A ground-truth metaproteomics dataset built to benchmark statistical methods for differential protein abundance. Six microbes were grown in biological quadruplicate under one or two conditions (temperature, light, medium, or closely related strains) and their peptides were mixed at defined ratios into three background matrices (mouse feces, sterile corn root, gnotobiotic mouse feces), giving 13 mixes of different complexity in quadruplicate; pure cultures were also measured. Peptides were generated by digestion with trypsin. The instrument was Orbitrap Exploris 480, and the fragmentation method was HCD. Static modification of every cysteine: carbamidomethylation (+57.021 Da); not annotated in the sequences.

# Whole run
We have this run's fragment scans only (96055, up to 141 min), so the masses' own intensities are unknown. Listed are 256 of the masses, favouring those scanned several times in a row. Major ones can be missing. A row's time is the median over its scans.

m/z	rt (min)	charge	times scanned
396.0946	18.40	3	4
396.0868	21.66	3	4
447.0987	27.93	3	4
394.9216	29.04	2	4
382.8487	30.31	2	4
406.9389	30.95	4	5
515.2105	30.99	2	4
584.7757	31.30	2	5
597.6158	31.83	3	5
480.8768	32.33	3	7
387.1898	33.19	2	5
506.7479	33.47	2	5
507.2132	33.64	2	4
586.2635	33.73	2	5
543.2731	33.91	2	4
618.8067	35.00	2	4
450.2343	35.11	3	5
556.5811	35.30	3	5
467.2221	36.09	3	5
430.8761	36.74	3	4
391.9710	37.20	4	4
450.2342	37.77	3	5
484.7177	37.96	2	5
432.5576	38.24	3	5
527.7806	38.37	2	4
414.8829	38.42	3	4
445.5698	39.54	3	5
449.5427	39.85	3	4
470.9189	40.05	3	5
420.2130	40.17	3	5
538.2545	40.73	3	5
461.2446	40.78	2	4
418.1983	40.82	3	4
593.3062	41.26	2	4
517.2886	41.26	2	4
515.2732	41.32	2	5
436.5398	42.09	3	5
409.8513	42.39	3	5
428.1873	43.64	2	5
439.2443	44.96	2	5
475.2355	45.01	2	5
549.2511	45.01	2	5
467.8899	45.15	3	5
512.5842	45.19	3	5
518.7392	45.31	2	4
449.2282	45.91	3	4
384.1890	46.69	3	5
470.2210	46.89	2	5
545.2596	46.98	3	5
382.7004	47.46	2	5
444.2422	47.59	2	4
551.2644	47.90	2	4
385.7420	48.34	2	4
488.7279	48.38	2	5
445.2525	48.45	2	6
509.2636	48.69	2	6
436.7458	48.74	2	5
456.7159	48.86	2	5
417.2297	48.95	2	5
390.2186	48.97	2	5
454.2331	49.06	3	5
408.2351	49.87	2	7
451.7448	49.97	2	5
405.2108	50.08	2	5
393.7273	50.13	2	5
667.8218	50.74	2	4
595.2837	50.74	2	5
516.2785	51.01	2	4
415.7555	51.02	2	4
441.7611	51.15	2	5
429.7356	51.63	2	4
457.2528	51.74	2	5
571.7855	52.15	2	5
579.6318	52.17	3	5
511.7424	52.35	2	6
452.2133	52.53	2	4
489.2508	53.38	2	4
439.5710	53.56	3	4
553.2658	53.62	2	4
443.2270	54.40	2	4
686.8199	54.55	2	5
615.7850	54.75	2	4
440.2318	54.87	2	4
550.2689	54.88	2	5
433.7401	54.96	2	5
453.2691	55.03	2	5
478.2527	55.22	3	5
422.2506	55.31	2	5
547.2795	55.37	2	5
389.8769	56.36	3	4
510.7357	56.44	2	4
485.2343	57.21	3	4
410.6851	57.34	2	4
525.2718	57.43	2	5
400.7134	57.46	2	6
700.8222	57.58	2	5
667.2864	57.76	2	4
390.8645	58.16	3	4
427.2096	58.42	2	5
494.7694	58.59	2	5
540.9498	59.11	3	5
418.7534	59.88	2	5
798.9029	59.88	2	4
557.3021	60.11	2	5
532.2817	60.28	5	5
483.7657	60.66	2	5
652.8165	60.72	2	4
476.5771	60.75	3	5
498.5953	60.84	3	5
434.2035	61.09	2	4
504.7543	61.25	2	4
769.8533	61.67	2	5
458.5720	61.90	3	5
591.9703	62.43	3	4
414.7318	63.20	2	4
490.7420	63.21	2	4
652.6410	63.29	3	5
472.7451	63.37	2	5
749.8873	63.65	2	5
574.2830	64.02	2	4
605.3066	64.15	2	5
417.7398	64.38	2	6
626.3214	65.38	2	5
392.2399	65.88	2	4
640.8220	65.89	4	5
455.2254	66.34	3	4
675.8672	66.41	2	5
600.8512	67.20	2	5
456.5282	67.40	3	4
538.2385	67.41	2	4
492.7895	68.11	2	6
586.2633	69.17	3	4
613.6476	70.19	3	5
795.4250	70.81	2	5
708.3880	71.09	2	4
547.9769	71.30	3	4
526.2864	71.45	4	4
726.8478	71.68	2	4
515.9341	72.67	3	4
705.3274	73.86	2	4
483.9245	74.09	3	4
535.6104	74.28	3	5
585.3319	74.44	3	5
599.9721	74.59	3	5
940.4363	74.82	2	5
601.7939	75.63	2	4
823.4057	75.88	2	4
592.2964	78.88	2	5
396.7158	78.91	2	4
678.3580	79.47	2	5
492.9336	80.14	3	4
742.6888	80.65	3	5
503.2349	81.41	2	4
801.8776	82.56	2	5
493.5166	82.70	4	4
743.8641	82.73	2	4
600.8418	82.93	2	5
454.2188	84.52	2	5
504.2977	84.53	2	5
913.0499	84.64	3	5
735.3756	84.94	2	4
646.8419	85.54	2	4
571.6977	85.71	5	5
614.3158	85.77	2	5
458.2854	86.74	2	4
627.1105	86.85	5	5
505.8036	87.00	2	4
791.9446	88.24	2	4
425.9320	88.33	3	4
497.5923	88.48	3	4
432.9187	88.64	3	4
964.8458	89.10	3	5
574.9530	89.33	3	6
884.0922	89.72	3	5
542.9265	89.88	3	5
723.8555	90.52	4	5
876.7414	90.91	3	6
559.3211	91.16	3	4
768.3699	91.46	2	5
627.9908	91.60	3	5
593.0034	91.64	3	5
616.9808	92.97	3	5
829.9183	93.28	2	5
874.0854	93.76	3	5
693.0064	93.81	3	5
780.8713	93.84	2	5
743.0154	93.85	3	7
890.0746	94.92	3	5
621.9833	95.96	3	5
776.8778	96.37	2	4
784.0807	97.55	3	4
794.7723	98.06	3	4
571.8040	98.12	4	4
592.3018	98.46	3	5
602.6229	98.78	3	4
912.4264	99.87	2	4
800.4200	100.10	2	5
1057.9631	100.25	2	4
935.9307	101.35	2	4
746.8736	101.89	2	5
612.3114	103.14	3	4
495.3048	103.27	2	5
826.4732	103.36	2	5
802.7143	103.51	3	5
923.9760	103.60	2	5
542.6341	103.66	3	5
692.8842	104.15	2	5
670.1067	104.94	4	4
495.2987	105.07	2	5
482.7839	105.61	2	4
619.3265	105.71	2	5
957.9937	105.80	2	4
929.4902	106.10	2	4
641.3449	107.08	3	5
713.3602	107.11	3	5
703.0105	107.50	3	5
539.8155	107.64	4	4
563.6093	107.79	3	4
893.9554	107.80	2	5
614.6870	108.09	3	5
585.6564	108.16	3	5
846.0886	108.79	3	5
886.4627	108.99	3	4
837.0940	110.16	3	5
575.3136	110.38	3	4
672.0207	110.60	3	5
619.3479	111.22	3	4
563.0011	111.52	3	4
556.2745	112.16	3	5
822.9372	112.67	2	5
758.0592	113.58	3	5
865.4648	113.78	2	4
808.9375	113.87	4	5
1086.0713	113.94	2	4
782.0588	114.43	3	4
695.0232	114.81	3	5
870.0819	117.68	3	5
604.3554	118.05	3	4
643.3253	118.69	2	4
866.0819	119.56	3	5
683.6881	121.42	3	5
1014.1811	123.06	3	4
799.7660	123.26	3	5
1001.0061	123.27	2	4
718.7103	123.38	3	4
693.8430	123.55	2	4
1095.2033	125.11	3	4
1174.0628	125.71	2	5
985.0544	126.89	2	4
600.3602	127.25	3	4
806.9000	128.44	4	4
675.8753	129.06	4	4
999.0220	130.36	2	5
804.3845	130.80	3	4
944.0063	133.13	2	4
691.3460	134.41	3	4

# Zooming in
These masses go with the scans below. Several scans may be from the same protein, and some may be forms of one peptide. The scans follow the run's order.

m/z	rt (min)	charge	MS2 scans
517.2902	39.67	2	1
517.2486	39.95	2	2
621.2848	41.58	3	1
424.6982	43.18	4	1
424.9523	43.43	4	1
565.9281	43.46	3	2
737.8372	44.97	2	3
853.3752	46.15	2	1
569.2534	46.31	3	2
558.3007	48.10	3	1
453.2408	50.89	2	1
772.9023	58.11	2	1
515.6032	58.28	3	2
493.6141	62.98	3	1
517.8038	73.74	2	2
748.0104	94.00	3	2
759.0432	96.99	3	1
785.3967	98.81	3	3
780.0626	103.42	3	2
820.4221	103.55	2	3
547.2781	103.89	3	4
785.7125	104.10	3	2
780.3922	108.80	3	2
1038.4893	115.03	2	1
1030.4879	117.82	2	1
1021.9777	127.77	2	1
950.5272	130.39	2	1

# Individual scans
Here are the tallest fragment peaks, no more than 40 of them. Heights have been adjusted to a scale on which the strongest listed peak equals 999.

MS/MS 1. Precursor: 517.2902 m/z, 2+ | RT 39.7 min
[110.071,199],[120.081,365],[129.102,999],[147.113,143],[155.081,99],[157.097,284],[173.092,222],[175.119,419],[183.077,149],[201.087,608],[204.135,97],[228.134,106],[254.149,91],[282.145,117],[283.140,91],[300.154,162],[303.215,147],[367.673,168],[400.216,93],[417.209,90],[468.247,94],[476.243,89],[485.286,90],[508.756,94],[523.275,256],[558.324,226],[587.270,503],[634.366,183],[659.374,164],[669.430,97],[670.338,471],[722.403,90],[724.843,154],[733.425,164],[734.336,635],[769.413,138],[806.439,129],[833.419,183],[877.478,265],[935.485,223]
Peaks accounted for:
120.081	immonium F
129.102	a2
147.113	y1
157.097	b2
228.134	b3
558.324	y5
659.374	y6
806.439	y7
877.478	y8
Peptide: GVAFTPEGKK 0.85
Source protein: 2-oxoglutarate dehydrogenase E1 component (sucA, Q1MAW4, Rhizobium johnstonii)

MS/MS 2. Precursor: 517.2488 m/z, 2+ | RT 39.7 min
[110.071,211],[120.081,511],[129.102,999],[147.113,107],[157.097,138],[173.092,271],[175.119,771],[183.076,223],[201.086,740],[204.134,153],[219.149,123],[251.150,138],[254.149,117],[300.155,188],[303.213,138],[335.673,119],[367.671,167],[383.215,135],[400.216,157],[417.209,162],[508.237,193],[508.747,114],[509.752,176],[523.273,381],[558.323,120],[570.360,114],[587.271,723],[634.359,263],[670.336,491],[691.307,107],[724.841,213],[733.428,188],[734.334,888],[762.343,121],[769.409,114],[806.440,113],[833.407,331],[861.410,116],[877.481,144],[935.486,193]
Peaks accounted for:
110.071	immonium H
120.081	immonium F
173.092	a2
175.119	y1
183.076	b2-H2O
201.086	b2
300.155	b3
335.673	y6-CH4SO++
367.671	y6++
383.215	y3
417.209	y7++
508.237	parent-H2O++
523.273	y5-CH4SO
587.271	y5
670.336	y6-CH4SO
734.334	y6
769.409	y7-CH4SO
833.407	y7
Peptide: EAVFGM[+15.9949]AHR 0.99
Source protein: 2-oxoglutarate dehydrogenase E1 component (sucA, Q1MAW4, Rhizobium johnstonii)

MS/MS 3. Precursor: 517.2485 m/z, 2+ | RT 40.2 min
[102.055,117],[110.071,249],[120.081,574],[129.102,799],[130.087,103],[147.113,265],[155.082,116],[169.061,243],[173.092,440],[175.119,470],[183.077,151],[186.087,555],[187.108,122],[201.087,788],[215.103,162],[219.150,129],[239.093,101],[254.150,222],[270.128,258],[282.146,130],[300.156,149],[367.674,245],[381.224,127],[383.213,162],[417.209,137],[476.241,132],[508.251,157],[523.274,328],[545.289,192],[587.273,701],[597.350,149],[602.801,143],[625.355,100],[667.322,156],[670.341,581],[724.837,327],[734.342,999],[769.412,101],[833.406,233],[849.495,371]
Same precursor as scan 2 and at about the same time. The peaks in common include that scan's b3, y1, y3, y5, y6, y6++, y7 and y7++.
Peaks accounted for:
102.055	a1
110.071	immonium H
120.081	immonium F
173.092	a2
175.119	y1
183.077	b2-H2O
201.087	b2
282.146	b3-H2O
300.156	b3
367.674	y6++
383.213	y3
417.209	y7++
523.274	y5-CH4SO
587.273	y5
670.341	y6-CH4SO
734.342	y6
769.412	y7-CH4SO
833.406	y7
Peptide: EAVFGM[+15.9949]AHR 0.99
Source protein: 2-oxoglutarate dehydrogenase E1 component (sucA, Q1MAW4, Rhizobium johnstonii)

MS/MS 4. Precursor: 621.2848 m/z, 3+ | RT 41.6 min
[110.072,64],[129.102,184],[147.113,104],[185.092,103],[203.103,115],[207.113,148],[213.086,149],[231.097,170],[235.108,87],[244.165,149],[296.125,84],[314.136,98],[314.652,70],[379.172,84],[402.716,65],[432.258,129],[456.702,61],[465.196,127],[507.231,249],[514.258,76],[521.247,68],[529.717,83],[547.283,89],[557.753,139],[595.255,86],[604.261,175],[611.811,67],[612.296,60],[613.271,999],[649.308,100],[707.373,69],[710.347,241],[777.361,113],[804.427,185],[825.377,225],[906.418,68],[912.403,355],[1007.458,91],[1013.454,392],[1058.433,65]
Peaks accounted for:
110.072	immonium H
129.102	y1-H2O
147.113	y1
244.165	y2
314.652	b5++
379.172	b6++
402.716	y7++
465.196	b8++
514.258	b4
529.717	b9++
707.373	y6
804.427	y7
1058.433	b9
Peptide: RYGHNEGDEPSFTQPK 0.99
Source protein: 2-oxoglutarate dehydrogenase E1 component (sucA, Q1MAW4, Rhizobium johnstonii)

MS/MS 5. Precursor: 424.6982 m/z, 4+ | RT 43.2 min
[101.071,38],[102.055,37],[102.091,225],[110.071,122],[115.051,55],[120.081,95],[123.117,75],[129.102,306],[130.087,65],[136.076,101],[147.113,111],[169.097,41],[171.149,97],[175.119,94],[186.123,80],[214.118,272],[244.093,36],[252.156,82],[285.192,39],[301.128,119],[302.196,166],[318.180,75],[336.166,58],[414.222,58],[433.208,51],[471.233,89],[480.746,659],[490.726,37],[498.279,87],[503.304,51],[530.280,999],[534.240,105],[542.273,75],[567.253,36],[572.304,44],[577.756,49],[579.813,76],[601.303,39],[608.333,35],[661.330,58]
Peaks accounted for:
102.055	immonium E
110.071	immonium H
120.081	immonium F
129.102	y1-H2O
130.087	y1-NH3
136.076	immonium Y
147.113	y1
301.128	b2
318.180	y3
433.208	y4
471.233	b4
490.726	y8++
534.240	y9++
542.273	b5
577.756	y10++
Peptide: YHLGASSDREFDGNK 0.99
Source protein: 2-oxoglutarate dehydrogenase E1 component (sucA, Q1MAW4, Rhizobium johnstonii)

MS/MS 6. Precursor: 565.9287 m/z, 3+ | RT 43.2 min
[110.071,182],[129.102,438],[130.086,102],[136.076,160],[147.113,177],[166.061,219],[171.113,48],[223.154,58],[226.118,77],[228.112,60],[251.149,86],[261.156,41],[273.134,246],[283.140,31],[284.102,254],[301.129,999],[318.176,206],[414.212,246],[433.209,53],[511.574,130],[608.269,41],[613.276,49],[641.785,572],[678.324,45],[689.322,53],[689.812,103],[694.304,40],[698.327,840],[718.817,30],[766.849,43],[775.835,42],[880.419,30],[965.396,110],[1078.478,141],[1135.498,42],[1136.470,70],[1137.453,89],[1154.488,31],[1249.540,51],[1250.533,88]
The same neutral mass as scan 5, in a different charge state and at about the same time. The peaks in common include that scan's b2, y1, y3 and y4.
Peaks accounted for:
110.071	immonium H
129.102	y1-H2O
130.086	y1-NH3
136.076	immonium Y
147.113	y1
171.113	int(LG)
223.154	int(HL-CO)
251.149	int(HL)
261.156	y2
273.134	a2
301.129	b2
318.176	y3
414.212	b3
433.209	y4
511.574	y14+++
613.276	y11++
641.785	y12++
689.322	y13-H2O++
698.327	y13++
766.849	y14++
Peptide: YHLGASSDREFDGNK 0.99
Source protein: 2-oxoglutarate dehydrogenase E1 component (sucA, Q1MAW4, Rhizobium johnstonii)

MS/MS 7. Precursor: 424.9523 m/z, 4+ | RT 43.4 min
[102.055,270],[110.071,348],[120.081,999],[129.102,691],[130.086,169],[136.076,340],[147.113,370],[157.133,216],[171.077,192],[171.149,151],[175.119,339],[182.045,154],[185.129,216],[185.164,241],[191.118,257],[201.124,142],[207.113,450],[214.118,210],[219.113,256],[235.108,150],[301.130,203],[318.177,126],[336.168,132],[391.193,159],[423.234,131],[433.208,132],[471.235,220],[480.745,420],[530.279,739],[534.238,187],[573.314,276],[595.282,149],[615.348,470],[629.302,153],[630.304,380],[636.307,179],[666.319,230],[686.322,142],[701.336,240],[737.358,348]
Peaks accounted for:
102.055	immonium E
110.071	immonium H
120.081	immonium F
129.102	y1-H2O
130.086	y1-NH3
136.076	immonium Y
147.113	y1
301.130	b2
318.177	y3
433.208	y4
471.235	b4
534.238	y9++
629.302	b6
630.304	b6 M+1
Peptide: YHLGASSDREFDGNK picked at isotope +1 0.85
Source protein: 2-oxoglutarate dehydrogenase E1 component (sucA, Q1MAW4, Rhizobium johnstonii)

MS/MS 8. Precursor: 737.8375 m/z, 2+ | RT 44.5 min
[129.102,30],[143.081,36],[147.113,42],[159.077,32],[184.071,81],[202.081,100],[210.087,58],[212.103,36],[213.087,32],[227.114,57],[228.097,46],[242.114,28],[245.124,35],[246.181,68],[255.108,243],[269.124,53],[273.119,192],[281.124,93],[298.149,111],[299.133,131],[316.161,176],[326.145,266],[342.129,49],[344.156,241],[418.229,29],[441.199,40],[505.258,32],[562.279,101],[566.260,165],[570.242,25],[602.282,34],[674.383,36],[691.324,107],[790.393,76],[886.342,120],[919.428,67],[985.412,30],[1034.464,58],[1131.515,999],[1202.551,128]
Peaks accounted for:
129.102	y1-H2O
143.081	int(AA)
147.113	y1
159.077	int(SA)
184.071	b3-H2O
202.081	b3
213.087	int(PD)
245.124	a4
246.181	y2
255.108	b4-H2O
273.119	b4
316.161	a5
326.145	b5-H2O
342.129	int(PDE)
344.156	b5
418.229	y4
441.199	int(PDEV)
505.258	y5
562.279	y6
566.260	y11++
570.242	int(PDEVE)
691.324	y7
790.393	y8
919.428	y9
1034.464	y10
1131.515	y11
1202.551	y12
Peptide: GGSAAPDEVEGSGDVK 0.99
Source protein: 2-oxoglutarate dehydrogenase E1 component (sucA, Q1MAW4, Rhizobium johnstonii)

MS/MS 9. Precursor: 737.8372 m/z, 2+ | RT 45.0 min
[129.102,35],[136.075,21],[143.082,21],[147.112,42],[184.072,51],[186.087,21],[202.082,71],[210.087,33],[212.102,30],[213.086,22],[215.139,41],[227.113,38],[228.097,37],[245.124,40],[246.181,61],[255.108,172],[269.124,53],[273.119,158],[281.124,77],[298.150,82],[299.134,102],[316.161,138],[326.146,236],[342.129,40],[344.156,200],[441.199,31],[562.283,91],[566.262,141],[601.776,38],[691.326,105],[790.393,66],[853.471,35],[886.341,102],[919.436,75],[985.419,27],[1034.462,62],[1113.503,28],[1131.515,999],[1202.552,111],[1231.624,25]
Same precursor as scan 8 and at about the same time. Shared peaks include that scan's y6, y7, y8, y9, y10, y11, y11++ and y12.
Peaks accounted for:
129.102	y1-H2O
143.082	int(AA)
147.112	y1
184.072	b3-H2O
202.082	b3
213.086	int(PD)
245.124	a4
246.181	y2
255.108	b4-H2O
273.119	b4
316.161	a5
326.146	b5-H2O
342.129	int(PDE)
344.156	b5
441.199	int(PDEV)
562.283	y6
566.262	y11++
601.776	y12++
691.326	y7
790.393	y8
919.436	y9
1034.462	y10
1113.503	y11-H2O
1131.515	y11
1202.552	y12
Peptide: GGSAAPDEVEGSGDVK 0.99
Source protein: 2-oxoglutarate dehydrogenase E1 component (sucA, Q1MAW4, Rhizobium johnstonii)

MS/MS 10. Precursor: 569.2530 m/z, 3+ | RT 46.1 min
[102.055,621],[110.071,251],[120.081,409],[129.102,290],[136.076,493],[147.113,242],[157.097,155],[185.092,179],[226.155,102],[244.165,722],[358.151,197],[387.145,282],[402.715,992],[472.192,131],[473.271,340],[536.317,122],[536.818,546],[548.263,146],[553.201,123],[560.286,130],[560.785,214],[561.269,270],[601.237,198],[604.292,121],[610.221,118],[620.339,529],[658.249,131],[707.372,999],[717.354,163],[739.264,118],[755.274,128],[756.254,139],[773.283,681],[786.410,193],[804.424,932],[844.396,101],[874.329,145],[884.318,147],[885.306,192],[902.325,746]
Relative to scan 4, this peptide measures about 156.10 Da lighter. Shared peaks include that scan's y1, y2, y6, y7 and y7++. Shifted by that mass, divided by the ion's charge: scan 4's b8++ to 387.145 (b7++ here), b9 to 902.325 (b8 here).
Peaks accounted for:
102.055	immonium E
110.071	immonium H
120.081	immonium F
129.102	y1-H2O
136.076	immonium Y
147.113	y1
157.097	int(PS-CO)
185.092	int(PS)
226.155	y2-H2O
244.165	y2
358.151	b3
387.145	b7++
402.715	y7++
472.192	b4
473.271	y4
561.269	int(PSFTQ)
601.237	b5
620.339	y5
707.372	y6
755.274	b7-H2O
756.254	b7-NH3
773.283	b7
786.410	y7-H2O
804.424	y7
874.329	a8
884.318	b8-H2O
885.306	b8-NH3
902.325	b8
Peptide: YGHNEGDEPSFTQPK 0.99
Source protein: 2-oxoglutarate dehydrogenase E1 component (sucA, Q1MAW4, Rhizobium johnstonii)

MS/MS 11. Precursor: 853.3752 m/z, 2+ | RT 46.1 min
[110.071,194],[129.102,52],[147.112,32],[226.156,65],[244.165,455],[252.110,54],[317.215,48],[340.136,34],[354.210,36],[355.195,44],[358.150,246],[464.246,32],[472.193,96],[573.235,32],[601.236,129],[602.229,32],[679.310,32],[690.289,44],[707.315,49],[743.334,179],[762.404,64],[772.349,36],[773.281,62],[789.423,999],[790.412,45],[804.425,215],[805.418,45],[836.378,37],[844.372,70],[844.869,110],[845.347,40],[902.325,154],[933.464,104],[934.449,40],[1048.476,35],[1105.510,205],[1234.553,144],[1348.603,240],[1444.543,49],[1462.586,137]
Same neutral mass as scan 10, at another charge and at about the same time. Recurring here: that scan's b3, b4, b5, b7, b8, y1, y2 and y7.
Peaks accounted for:
110.071	immonium H
129.102	y1-H2O
147.112	y1
226.156	y2-H2O
244.165	y2
252.110	int(HN)
340.136	b3-H2O
354.210	y3-H2O
355.195	y3-NH3
358.150	b3
472.193	b4
601.236	b5
743.334	y13++
773.281	b7
804.425	y7
844.372	parent-H2O++
844.869	parent-NH3++
902.325	b8
933.464	y8
1105.510	y10
1234.553	y11
1348.603	y12
1462.586	b13
Peptide: YGHNEGDEPSFTQPK 0.99
Source protein: 2-oxoglutarate dehydrogenase E1 component (sucA, Q1MAW4, Rhizobium johnstonii)

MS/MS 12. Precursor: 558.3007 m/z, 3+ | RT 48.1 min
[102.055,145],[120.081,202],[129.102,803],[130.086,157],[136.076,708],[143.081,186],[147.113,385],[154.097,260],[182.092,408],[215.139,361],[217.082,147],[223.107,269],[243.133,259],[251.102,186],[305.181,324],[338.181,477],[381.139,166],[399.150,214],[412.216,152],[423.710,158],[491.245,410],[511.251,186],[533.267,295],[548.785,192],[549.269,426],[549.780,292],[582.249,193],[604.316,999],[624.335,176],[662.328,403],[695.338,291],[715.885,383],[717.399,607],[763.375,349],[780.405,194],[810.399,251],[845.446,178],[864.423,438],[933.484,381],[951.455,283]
Peaks accounted for:
102.055	immonium E
120.081	immonium F
129.102	y1-H2O
130.086	y1-NH3
147.113	y1
215.139	a2
243.133	b2
399.150	int(EGPD)
412.216	int(PEGK)
549.780	b11-NH3++
662.328	b13-H2O++
715.885	y14++
780.405	y15++
Peptide: IEGPDKGVAFTPEGKK 0.60
Source protein: 2-oxoglutarate dehydrogenase E1 component (sucA, Q1MAW4, Rhizobium johnstonii), if the peptide is right

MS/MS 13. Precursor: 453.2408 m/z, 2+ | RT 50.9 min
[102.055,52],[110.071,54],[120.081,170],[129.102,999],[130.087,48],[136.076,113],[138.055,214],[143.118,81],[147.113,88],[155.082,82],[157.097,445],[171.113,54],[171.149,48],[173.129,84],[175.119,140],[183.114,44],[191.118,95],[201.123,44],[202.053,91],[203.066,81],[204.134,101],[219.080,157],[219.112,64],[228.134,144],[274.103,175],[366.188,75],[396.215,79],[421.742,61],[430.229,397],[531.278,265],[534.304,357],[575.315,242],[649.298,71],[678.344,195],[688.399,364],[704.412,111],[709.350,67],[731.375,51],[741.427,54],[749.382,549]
Relative to scan 1, the neutral mass is about 128.10 Da lighter. The peaks in common include scan 1's b2, b3 and y1. Moved by the same mass: that scan's y5 to 430.229 (y4 here), y6 to 531.278 (y5 here), y7 to 678.344 (y6 here), y8 to 749.382 (y7 here).
Peaks accounted for:
102.055	immonium E
120.081	immonium F
129.102	a2
130.087	y1-NH3
143.118	int(VA-CO)
147.113	y1
157.097	b2
171.113	int(VA)
191.118	int(AF-CO)
204.134	y2
219.112	int(AF)
228.134	b3
366.188	y7-H2O++
430.229	y4
531.278	y5
678.344	y6
731.375	y7-H2O
749.382	y7
Peptide: GVAFTPEGK 0.99
Source protein: 2-oxoglutarate dehydrogenase E1 component (sucA, Q1MAW4, Rhizobium johnstonii)

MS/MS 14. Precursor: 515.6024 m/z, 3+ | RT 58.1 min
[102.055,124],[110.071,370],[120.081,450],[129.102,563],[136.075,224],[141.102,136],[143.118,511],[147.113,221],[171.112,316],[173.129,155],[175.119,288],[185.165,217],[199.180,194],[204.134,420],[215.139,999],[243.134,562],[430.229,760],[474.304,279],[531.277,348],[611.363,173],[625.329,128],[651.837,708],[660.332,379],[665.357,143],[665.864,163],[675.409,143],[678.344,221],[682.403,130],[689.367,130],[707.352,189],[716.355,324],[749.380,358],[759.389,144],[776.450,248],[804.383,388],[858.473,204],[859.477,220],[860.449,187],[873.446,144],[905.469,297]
Against scan 13, this peptide measures about 639.32 Da heavier. The peaks in common include that scan's y1, y2, y4, y5, y6 and y7.
Peaks accounted for:
102.055	immonium E
120.081	immonium F
129.102	y1-H2O
143.118	int(VA-CO)
147.113	y1
171.112	int(VA)
204.134	y2
215.139	a2
243.134	b2
430.229	y4
531.277	y5
651.837	y13++
660.332	y6-H2O
678.344	y6
707.352	y14-H2O++
716.355	y14++
749.380	y7
905.469	y9
Peptide: IEGPDKGVAFTPEGK 0.99
Source protein: 2-oxoglutarate dehydrogenase E1 component (sucA, Q1MAW4, Rhizobium johnstonii)

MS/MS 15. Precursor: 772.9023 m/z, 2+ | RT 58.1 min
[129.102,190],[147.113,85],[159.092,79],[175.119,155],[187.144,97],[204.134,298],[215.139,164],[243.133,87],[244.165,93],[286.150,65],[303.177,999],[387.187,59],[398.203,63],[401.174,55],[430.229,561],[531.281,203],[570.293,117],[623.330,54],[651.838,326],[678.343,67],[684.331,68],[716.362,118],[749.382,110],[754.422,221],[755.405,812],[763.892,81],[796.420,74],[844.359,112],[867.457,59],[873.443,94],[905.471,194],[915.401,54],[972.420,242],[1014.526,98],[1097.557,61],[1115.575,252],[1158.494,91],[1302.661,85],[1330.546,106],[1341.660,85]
The same neutral mass as scan 14, in a different charge state and at about the same time. Recurring here: scan 14's y2, y4, y5, y6, y7, y9, y13++ and y14++.
Peaks accounted for:
129.102	y1-H2O
147.113	y1
204.134	y2
215.139	a2
243.133	b2
398.203	int(GPDK)
430.229	y4
531.281	y5
623.330	y12++
651.838	y13++
678.343	y6
716.362	y14++
749.382	y7
763.892	parent-H2O++
796.420	b8
867.457	b9
905.471	y9
1014.526	b10
1097.557	b11-H2O
1115.575	b11
1302.661	y13
1341.660	b13
Peptide: IEGPDKGVAFTPEGK 0.99
Source protein: 2-oxoglutarate dehydrogenase E1 component (sucA, Q1MAW4, Rhizobium johnstonii)
Likely also present: ITGDWGACNPDNPK, charge 2, m/z 772.84; its peaks: y2 244.165, b4 387.187, y6 684.331, y7 844.359, y8 915.401, y9 972.420, y10 1158.494, y12 1330.546

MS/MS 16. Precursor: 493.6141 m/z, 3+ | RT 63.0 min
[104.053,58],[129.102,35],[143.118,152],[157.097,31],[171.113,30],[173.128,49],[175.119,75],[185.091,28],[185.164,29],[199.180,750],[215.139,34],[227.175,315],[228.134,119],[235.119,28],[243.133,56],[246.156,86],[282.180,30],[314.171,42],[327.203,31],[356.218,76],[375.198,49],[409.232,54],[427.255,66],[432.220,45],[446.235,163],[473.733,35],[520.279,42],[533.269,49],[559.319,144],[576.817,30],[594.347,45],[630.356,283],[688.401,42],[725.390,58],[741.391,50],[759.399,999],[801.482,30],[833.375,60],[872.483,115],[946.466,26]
Peaks accounted for:
104.053	immonium M
175.119	y1
228.134	b2
327.203	b3
409.232	y3
520.279	y9++
576.817	y10++
594.347	y5
725.390	y6
Peptide: LNVLSQVMGKPHR 0.90
Source protein: 2-oxoglutarate dehydrogenase E1 component (sucA, Q1MAW4, Rhizobium johnstonii)
Likely also present: IIEAIAEAR, charge 2, m/z 493.29; its peaks: b2 227.175, y2 246.156, b3 356.218, y3 375.198, b4 427.255, y4 446.235, y5 559.319, y6 630.356, y7 759.399, y8 872.483

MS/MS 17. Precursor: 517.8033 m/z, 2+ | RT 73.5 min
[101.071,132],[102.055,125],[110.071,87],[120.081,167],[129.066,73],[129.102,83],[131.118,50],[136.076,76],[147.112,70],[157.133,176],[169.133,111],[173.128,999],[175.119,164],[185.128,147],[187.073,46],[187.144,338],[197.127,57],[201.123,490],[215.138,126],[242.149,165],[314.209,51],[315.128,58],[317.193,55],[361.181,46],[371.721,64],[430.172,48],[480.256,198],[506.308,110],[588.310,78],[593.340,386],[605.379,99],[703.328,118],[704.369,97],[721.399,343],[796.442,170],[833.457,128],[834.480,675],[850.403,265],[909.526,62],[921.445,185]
Peaks accounted for:
101.071	immonium Q
136.076	immonium Y
173.128	a2
175.119	y1
201.123	b2
242.149	int(LQ)
314.209	b3
317.193	y3
480.256	y4
593.340	y5
704.369	y6-NH3
721.399	y6
834.480	y7
Peptide: TVLQLYAAR 0.50 / TVLQIYAAR 0.50
The I/L forms fit the peaks equally well.
Source protein: 2-oxoglutarate dehydrogenase E1 component (sucA, Q1MAW4, Rhizobium johnstonii)
Likely also present: IAFDNLADR, charge 2, m/z 517.77; its peaks: b2 185.128, y3 361.181, y5 588.310, y7 850.403, y8 921.445

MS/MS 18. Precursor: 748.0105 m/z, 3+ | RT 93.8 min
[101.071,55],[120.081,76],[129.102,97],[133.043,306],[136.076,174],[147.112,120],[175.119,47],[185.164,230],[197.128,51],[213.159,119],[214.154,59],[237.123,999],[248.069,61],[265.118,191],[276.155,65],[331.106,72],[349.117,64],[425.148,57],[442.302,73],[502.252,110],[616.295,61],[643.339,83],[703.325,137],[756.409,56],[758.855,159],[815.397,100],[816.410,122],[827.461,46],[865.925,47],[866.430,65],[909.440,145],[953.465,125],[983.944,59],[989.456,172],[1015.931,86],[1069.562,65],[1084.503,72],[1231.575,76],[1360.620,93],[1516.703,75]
Peaks accounted for:
120.081	immonium F
129.102	y1-H2O
133.043	immonium C(cam)
136.076	immonium Y
147.112	y1
237.123	a2
248.069	int(CS)
265.118	b2
276.155	y2
331.106	int(CST-H2O)
349.117	int(CST)
425.148	b3
502.252	y4
616.295	y5
703.325	y6
758.855	y13++
815.397	y14++
816.410	y7
865.925	y15++
866.430	y15++ M+1
909.440	y16++
953.465	y8
983.944	b17++
989.456	y17++
1084.503	y9
1231.575	y10
1360.620	y11
1516.703	y13
Peptide: TYCSTLGVEFMHISNPEEK 0.99
Source protein: 2-oxoglutarate dehydrogenase E1 component (sucA, Q1MAW4, Rhizobium johnstonii)

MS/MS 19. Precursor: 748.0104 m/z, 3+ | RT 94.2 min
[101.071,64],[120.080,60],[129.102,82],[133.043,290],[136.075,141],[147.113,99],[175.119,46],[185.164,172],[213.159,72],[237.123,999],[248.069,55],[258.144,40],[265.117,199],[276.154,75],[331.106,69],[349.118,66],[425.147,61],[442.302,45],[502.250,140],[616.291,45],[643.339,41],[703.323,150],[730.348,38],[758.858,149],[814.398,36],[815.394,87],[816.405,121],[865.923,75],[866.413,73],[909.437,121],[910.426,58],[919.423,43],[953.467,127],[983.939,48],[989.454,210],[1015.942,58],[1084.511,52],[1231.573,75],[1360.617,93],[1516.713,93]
The same precursor as scan 18 and at about the same time. Shared peaks include scan 18's y10, y11, y13, y13++, y14++, y15++, y16++ and y17++.
Peaks accounted for:
120.080	immonium F
129.102	y1-H2O
133.043	immonium C(cam)
136.075	immonium Y
147.113	y1
237.123	a2
248.069	int(CS)
258.144	y2-H2O
265.117	b2
276.154	y2
331.106	int(CST-H2O)
349.118	int(CST)
425.147	b3
502.250	y4
616.291	y5
703.323	y6
730.348	y12++
758.858	y13++
815.394	y14++
816.405	y7
865.923	y15++
909.437	y16++
919.423	b16++
953.467	y8
983.939	b17++
989.454	y17++
1084.511	y9
1231.573	y10
1360.617	y11
1516.713	y13
Peptide: TYCSTLGVEFMHISNPEEK 0.99
Source protein: 2-oxoglutarate dehydrogenase E1 component (sucA, Q1MAW4, Rhizobium johnstonii)

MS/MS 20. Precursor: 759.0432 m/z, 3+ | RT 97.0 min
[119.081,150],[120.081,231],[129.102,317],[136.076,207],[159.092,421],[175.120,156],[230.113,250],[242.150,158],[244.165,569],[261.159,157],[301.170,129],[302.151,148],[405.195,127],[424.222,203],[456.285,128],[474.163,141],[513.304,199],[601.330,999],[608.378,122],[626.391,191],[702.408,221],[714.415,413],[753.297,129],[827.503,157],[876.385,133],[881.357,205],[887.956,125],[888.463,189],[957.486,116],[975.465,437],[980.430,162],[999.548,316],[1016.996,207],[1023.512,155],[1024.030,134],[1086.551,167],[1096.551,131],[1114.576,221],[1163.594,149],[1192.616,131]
Peaks accounted for:
159.092	immonium W
175.120	y1
301.170	y5++
474.163	int(WDGD)
601.330	y5
714.415	y6
827.503	y7
876.385	b8
975.465	b9
999.548	y9
1114.576	y10
Peptide: AKQDM[+15.9949]NATVWDGDIIPLSER 0.90
Source protein: 2-oxoglutarate dehydrogenase E1 component (sucA, Q1MAW4, Rhizobium johnstonii)

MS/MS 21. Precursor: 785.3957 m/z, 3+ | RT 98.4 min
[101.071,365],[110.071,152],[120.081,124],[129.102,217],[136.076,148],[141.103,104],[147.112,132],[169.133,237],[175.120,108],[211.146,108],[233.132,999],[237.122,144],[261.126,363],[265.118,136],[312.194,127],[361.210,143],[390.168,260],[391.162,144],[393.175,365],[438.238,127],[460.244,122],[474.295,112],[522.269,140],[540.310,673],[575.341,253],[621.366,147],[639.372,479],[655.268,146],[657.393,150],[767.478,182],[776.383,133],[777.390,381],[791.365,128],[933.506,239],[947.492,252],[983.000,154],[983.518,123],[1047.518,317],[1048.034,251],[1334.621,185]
Peaks accounted for:
110.071	immonium H
129.102	y1-H2O
136.076	immonium Y
147.112	y1
233.132	a2
261.126	b2
390.168	b3
438.238	y4
933.506	y9
947.492	y18++
983.000	y19++
1047.518	y20++
1334.621	y13
Peptide: M[+15.9949]IEAPILHVNGDDPEAVVYGAK 0.90
Source protein: 2-oxoglutarate dehydrogenase E1 component (sucA, Q1MAW4, Rhizobium johnstonii)

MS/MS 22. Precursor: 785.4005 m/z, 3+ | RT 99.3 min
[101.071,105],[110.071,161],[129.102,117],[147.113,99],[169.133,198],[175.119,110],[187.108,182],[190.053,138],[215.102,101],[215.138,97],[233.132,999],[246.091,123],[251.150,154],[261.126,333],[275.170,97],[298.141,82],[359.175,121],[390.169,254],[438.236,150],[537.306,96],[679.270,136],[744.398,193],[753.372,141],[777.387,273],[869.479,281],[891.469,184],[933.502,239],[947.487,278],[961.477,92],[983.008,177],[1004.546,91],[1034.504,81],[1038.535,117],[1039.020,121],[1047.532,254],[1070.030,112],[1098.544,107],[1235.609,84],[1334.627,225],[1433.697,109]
Same precursor as scan 21. Shared peaks include that scan's b3, y1, y4, y9, y13, y18++, y19++ and y20++.
Peaks accounted for:
110.071	immonium H
129.102	y1-H2O
147.113	y1
233.132	a2
251.150	int(LH)
261.126	b2
275.170	y3
298.141	int(EAP)
390.169	b3
438.236	y4
537.306	y5
933.502	y9
947.487	y18++
983.008	y19++
1038.535	y20-H2O++
1039.020	y20-NH3++
1047.532	y20++
1334.627	y13
1433.697	y14
Peptide: M[+15.9949]IEAPILHVNGDDPEAVVYGAK 0.90
Source protein: 2-oxoglutarate dehydrogenase E1 component (sucA, Q1MAW4, Rhizobium johnstonii)

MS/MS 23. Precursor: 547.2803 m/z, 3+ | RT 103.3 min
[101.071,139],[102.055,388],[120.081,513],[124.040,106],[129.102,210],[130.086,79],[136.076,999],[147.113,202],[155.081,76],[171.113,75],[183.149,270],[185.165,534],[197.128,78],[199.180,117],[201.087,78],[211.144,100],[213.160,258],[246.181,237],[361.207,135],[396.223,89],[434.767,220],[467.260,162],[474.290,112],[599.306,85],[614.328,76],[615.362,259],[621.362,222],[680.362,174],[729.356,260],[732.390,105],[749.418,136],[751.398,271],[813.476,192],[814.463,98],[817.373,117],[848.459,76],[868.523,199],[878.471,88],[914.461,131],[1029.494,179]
Peaks accounted for:
101.071	immonium Q
102.055	immonium E
120.081	immonium F
129.102	y1-H2O
130.086	y1-NH3
136.076	immonium Y
147.113	y1
185.165	a2
201.087	int(EA)
213.160	b2
246.181	y2
361.207	y3
474.290	y4
599.306	b6
621.362	y5
732.390	y6-NH3
749.418	y6
Peptide: LVEAEGYEQFLDVK 0.99
Source protein: 2-oxoglutarate dehydrogenase E1 component (sucA, Q1MAW4, Rhizobium johnstonii)

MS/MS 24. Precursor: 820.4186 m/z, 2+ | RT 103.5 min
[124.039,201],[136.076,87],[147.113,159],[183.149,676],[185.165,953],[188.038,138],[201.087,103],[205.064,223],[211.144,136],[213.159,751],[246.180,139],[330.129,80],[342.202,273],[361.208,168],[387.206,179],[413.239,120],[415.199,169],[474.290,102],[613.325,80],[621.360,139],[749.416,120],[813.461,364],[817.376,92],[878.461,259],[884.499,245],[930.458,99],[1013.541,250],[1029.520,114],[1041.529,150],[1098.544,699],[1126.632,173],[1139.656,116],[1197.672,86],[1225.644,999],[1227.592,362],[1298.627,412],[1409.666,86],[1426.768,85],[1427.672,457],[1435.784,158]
The same neutral mass as scan 23, in a different charge state and at about the same time. Shared peaks include scan 23's b2, y1, y2, y3, y4, y5 and y6.
Peaks accounted for:
136.076	immonium Y
147.113	y1
185.165	a2
201.087	int(EA)
213.159	b2
246.180	y2
330.129	int(EAE)
342.202	b3
361.208	y3
413.239	b4
474.290	y4
621.360	y5
749.416	y6
878.461	y7
1041.529	y8
1098.544	y9
1227.592	y10
1298.627	y11
1409.666	y12-H2O
1427.672	y12
Peptide: LVEAEGYEQFLDVK 0.99
Source protein: 2-oxoglutarate dehydrogenase E1 component (sucA, Q1MAW4, Rhizobium johnstonii)
Likely also present: GM[+15.9949]PIPVVITYYQDK, charge 2, m/z 820.42; its peaks: b2 205.064, b4 415.199, y6 817.376, y7 930.458, y8 1029.520, y10 1225.644, y12 1435.784

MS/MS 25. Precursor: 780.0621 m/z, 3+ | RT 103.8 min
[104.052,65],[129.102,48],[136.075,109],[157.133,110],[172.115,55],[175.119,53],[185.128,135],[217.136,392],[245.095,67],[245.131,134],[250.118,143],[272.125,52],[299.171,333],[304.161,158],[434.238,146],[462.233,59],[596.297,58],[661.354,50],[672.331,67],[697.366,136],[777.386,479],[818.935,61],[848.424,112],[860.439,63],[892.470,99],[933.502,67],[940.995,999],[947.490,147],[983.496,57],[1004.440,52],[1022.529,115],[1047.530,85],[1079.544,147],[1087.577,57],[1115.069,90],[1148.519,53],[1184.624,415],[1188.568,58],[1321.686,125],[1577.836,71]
Against scan 21, the neutral mass is about 16.00 Da lighter. The peaks in common include that scan's y9, y18++ and y20++. Moved by the same mass: that scan's b2 to 245.131.
Peaks accounted for:
104.052	immonium M
129.102	y1-H2O
136.075	immonium Y
217.136	a2
245.131	b2
933.502	y9
947.490	y18++
1047.530	y20++
Peptide: MIEAPILHVNGDDPEAVVYGAK 0.60
Source protein: 2-oxoglutarate dehydrogenase E1 component (sucA, Q1MAW4, Rhizobium johnstonii), if the peptide is right
Likely also present: EKWDLPTDYPM[+15.9949]VAPAYAEAR, charge 3, m/z 780.36; its peaks: y1 175.119, b5 672.331, y7 777.386, y8 848.424, b9 1148.519

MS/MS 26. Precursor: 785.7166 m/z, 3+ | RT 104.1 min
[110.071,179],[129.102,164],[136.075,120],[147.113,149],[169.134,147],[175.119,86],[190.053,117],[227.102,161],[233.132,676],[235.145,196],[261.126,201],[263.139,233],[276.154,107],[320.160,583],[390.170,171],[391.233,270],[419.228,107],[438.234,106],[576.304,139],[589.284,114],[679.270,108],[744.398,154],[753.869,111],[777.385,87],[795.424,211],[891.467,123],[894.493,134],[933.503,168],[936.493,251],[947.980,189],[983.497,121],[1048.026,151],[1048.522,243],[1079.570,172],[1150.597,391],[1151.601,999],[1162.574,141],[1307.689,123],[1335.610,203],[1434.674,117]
Against scan 22, this peptide measures about 0.95 Da heavier. Shared peaks include scan 22's b2, b3, y1, y4 and y9. Shifted by that mass, divided by the ion's charge: that scan's y14 to 1434.674, y18++ to 947.980, y19++ to 983.497, y20++ to 1048.026.
Peaks accounted for:
110.071	immonium H
129.102	y1-H2O
136.075	immonium Y
147.113	y1
233.132	a2
261.126	b2
320.160	int(VYG)
390.170	b3
419.228	int(VVYG)
438.234	y4
933.503	y9
947.980	y18++
983.497	y19++
1048.026	y20++
1048.522	y10
1335.610	y13
1434.674	y14
Peptide: M[+15.9949]IEAPILHVN[+0.9840]GDDPEAVVYGAK 0.85
Source protein: 2-oxoglutarate dehydrogenase E1 component (sucA, Q1MAW4, Rhizobium johnstonii)

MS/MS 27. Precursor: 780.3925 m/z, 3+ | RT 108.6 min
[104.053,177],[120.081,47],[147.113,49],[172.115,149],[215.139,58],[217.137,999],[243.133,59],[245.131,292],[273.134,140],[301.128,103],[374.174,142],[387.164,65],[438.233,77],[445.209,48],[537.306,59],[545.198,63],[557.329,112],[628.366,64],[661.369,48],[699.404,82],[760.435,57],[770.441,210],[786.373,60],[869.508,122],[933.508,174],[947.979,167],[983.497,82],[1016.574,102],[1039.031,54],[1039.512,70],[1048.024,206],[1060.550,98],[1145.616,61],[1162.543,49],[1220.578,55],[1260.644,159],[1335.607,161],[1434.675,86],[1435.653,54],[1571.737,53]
Against scan 26, this peptide measures about 15.97 Da lighter. The peaks in common include that scan's y1, y4, y9, y13, y14, y18++, y19++ and y20++.
Peaks accounted for:
104.053	immonium M
147.113	y1
215.139	int(IE-CO)
217.137	a2
243.133	int(IE)
245.131	b2
374.174	b3
438.233	y4
445.209	b4
537.306	y5
786.373	y15++
933.508	y9
947.979	y18++
983.497	y19++
1039.031	y20-H2O++
1039.512	y20-NH3++
1048.024	y20++
1220.578	y12
1335.607	y13
1434.675	y14
1571.737	y15
Peptide: MIEAPILHVN[+0.9840]GDDPEAVVYGAK 0.99
Source protein: 2-oxoglutarate dehydrogenase E1 component (sucA, Q1MAW4, Rhizobium johnstonii)

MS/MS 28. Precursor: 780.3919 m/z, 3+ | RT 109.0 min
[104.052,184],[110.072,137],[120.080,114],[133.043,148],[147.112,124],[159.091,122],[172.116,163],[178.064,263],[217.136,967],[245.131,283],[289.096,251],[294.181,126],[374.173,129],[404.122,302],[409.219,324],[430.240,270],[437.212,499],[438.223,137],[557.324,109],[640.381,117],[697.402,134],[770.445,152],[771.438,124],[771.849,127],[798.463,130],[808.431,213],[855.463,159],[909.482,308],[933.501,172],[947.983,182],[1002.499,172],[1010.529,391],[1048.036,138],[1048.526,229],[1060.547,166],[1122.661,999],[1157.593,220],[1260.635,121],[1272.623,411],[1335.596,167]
Same precursor as scan 27 and at about the same time. The peaks in common include that scan's b2, b3, y1, y9, y13 and y18++.
Peaks accounted for:
104.052	immonium M
110.072	immonium H
147.112	y1
217.136	a2
245.131	b2
374.173	b3
933.501	y9
947.983	y18++
1048.526	y10
1335.596	y13
Peptide: MIEAPILHVN[+0.9840]GDDPEAVVYGAK 0.85
Source protein: 2-oxoglutarate dehydrogenase E1 component (sucA, Q1MAW4, Rhizobium johnstonii)

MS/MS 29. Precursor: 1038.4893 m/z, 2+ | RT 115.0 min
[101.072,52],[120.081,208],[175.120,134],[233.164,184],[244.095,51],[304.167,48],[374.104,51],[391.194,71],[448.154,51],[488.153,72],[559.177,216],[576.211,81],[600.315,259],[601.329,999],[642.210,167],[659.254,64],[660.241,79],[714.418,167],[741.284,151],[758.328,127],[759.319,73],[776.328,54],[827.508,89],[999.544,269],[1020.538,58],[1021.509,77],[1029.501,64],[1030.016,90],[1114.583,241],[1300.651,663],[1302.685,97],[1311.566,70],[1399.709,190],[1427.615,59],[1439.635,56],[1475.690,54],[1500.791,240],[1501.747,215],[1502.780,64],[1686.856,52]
Compared with scan 20, the neutral mass is about 199.14 Da lighter. Recurring here: scan 20's y1, y5, y6, y7, y9 and y10. Moved by the same mass: scan 20's b9 to 776.328 (b7 here).
Peaks accounted for:
101.072	a1
175.120	y1
244.095	b2
304.167	y2
374.104	b3-NH3
391.194	y3
448.154	int(DM[+15.9949]NA)
488.153	b4-NH3
559.177	b5-NH3
576.211	b5
601.329	y5
659.254	b6-H2O
660.241	b6-NH3
714.418	y6
758.328	b7-H2O
776.328	b7
827.508	y7
999.544	y9
1029.501	parent-H2O++
1114.583	y10
1300.651	y11
1399.709	y12
1500.791	y13
Peptide: QDM[+15.9949]NATVWDGDIIPLSER 0.99
Source protein: 2-oxoglutarate dehydrogenase E1 component (sucA, Q1MAW4, Rhizobium johnstonii)

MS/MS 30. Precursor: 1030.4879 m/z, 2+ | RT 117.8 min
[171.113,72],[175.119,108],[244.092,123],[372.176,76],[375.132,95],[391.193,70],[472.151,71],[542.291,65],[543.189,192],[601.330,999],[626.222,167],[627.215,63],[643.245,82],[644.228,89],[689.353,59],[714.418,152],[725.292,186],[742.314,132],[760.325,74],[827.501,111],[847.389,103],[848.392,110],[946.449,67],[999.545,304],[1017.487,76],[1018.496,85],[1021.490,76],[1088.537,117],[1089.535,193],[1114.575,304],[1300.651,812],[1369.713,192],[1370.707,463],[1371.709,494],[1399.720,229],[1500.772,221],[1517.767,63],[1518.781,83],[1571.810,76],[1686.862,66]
Relative to scan 29, this peptide measures about 16.00 Da lighter. The peaks in common include scan 29's y5, y6, y7, y9, y10, y11, y12 and y13. Shifted by that mass: scan 29's b7 to 760.325.
Peaks accounted for:
175.119	y1
244.092	b2
375.132	b3
391.193	y3
472.151	b4-NH3
543.189	b5-NH3
601.330	y5
643.245	b6-H2O
644.228	b6-NH3
714.418	y6
742.314	b7-H2O
760.325	b7
827.501	y7
999.545	y9
1021.490	parent-H2O++
1114.575	y10
1300.651	y11
1399.720	y12
1500.772	y13
1571.810	y14
Peptide: QDMNATVWDGDIIPLSER 0.99
Source protein: 2-oxoglutarate dehydrogenase E1 component (sucA, Q1MAW4, Rhizobium johnstonii)
Likely also present: AVLEEFPAIAAVGEVGDSQR, charge 2, m/z 1029.53; its peaks: b2 171.113, b6 689.353, y8 847.389, y11 1088.537, y14 1369.713

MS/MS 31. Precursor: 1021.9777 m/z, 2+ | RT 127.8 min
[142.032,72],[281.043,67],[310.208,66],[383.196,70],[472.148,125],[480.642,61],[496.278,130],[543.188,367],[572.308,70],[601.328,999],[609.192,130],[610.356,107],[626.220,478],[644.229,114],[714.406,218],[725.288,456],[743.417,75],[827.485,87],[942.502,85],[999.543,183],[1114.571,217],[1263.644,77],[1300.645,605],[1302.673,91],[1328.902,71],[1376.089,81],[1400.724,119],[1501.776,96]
Relative to scan 30, the neutral mass is about 17.02 Da lighter. Shared peaks include scan 30's y5, y6, y7, y9, y10 and y11.
Peaks accounted for:
472.148	b4
543.188	b5
601.328	y5
626.220	b6-H2O
644.229	b6
714.406	y6
725.288	b7-H2O
827.485	y7
999.543	y9
1114.571	y10
1300.645	y11
Peptide: [-17.0265]-QDMNATVWDGDIIPLSER 0.99
Source protein: 2-oxoglutarate dehydrogenase E1 component (sucA, Q1MAW4, Rhizobium johnstonii)

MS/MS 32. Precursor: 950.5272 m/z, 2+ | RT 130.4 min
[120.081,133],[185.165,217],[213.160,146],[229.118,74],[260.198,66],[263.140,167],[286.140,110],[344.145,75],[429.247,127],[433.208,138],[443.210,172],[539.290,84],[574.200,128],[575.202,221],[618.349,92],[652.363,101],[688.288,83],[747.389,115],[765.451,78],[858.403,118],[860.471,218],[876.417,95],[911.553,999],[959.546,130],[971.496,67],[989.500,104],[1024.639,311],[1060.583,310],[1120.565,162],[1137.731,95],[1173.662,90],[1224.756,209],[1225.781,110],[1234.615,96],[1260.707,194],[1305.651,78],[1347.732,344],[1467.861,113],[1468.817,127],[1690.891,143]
Peaks accounted for:
120.081	immonium F
260.198	y2
286.140	int(GLD)
433.208	b4
858.403	b9-H2O
876.417	b9
911.553	y8
971.496	b10-H2O
989.500	b10
1024.639	y9
1137.731	y10
1224.756	y11
1467.861	y14
Peptide: FGLDGGESLIPALEQILK 0.90
Source protein: 2-oxoglutarate dehydrogenase E1 component (sucA, Q1MAW4, Rhizobium johnstonii)

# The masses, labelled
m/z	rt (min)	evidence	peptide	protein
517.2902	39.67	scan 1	GVAFTPEGKK	sucA
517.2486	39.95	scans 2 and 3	EAVFGM[+15.9949]AHR	sucA
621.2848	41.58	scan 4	RYGHNEGDEPSFTQPK	sucA
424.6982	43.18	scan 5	YHLGASSDREFDGNK	sucA
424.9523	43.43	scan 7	YHLGASSDREFDGNK picked at isotope +1	sucA
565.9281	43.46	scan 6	YHLGASSDREFDGNK	sucA
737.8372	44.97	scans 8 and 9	GGSAAPDEVEGSGDVK	sucA
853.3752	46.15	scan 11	YGHNEGDEPSFTQPK	sucA
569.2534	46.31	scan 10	YGHNEGDEPSFTQPK	sucA
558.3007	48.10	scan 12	IEGPDKGVAFTPEGKK (uncertain)	sucA, if the peptide is right
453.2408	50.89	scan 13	GVAFTPEGK	sucA
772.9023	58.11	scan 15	IEGPDKGVAFTPEGK	sucA
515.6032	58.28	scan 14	IEGPDKGVAFTPEGK	sucA
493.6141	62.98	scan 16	LNVLSQVMGKPHR	sucA
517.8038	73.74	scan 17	TVLQLYAAR (I or L uncertain)	sucA
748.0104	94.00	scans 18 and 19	TYCSTLGVEFMHISNPEEK	sucA
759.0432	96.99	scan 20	AKQDM[+15.9949]NATVWDGDIIPLSER	sucA
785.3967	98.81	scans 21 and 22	M[+15.9949]IEAPILHVNGDDPEAVVYGAK	sucA
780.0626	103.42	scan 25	MIEAPILHVNGDDPEAVVYGAK (uncertain)	sucA, if the peptide is right
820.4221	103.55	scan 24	LVEAEGYEQFLDVK	sucA
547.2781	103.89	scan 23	LVEAEGYEQFLDVK	sucA
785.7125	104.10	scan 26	M[+15.9949]IEAPILHVN[+0.9840]GDDPEAVVYGAK	sucA
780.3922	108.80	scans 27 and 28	MIEAPILHVN[+0.9840]GDDPEAVVYGAK	sucA
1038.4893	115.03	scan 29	QDM[+15.9949]NATVWDGDIIPLSER	sucA
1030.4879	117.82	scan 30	QDMNATVWDGDIIPLSER	sucA
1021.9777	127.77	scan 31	[-17.0265]-QDMNATVWDGDIIPLSER	sucA
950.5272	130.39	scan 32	FGLDGGESLIPALEQILK	sucA

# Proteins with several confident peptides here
- Scans 1, 2, 3, 4, 5, 6, 7, 8, 9, 10, 11, 13, 14, 15, 16, 17, 18, 19, 20, 21, 22, 23, 24, 26, 27, 28, 29, 30, 31 and 32: 16 peptides of 2-oxoglutarate dehydrogenase E1 component (sucA, Q1MAW4, Rhizobium johnstonii). These scans cover residues 227-245, 252-267, 273-286, 293-310, 319-327, 330-342, 350-380, 405-424, 491-512, 534-549 and 559-567 of its 1027 residues. Scans 12 and 25 may belong here too.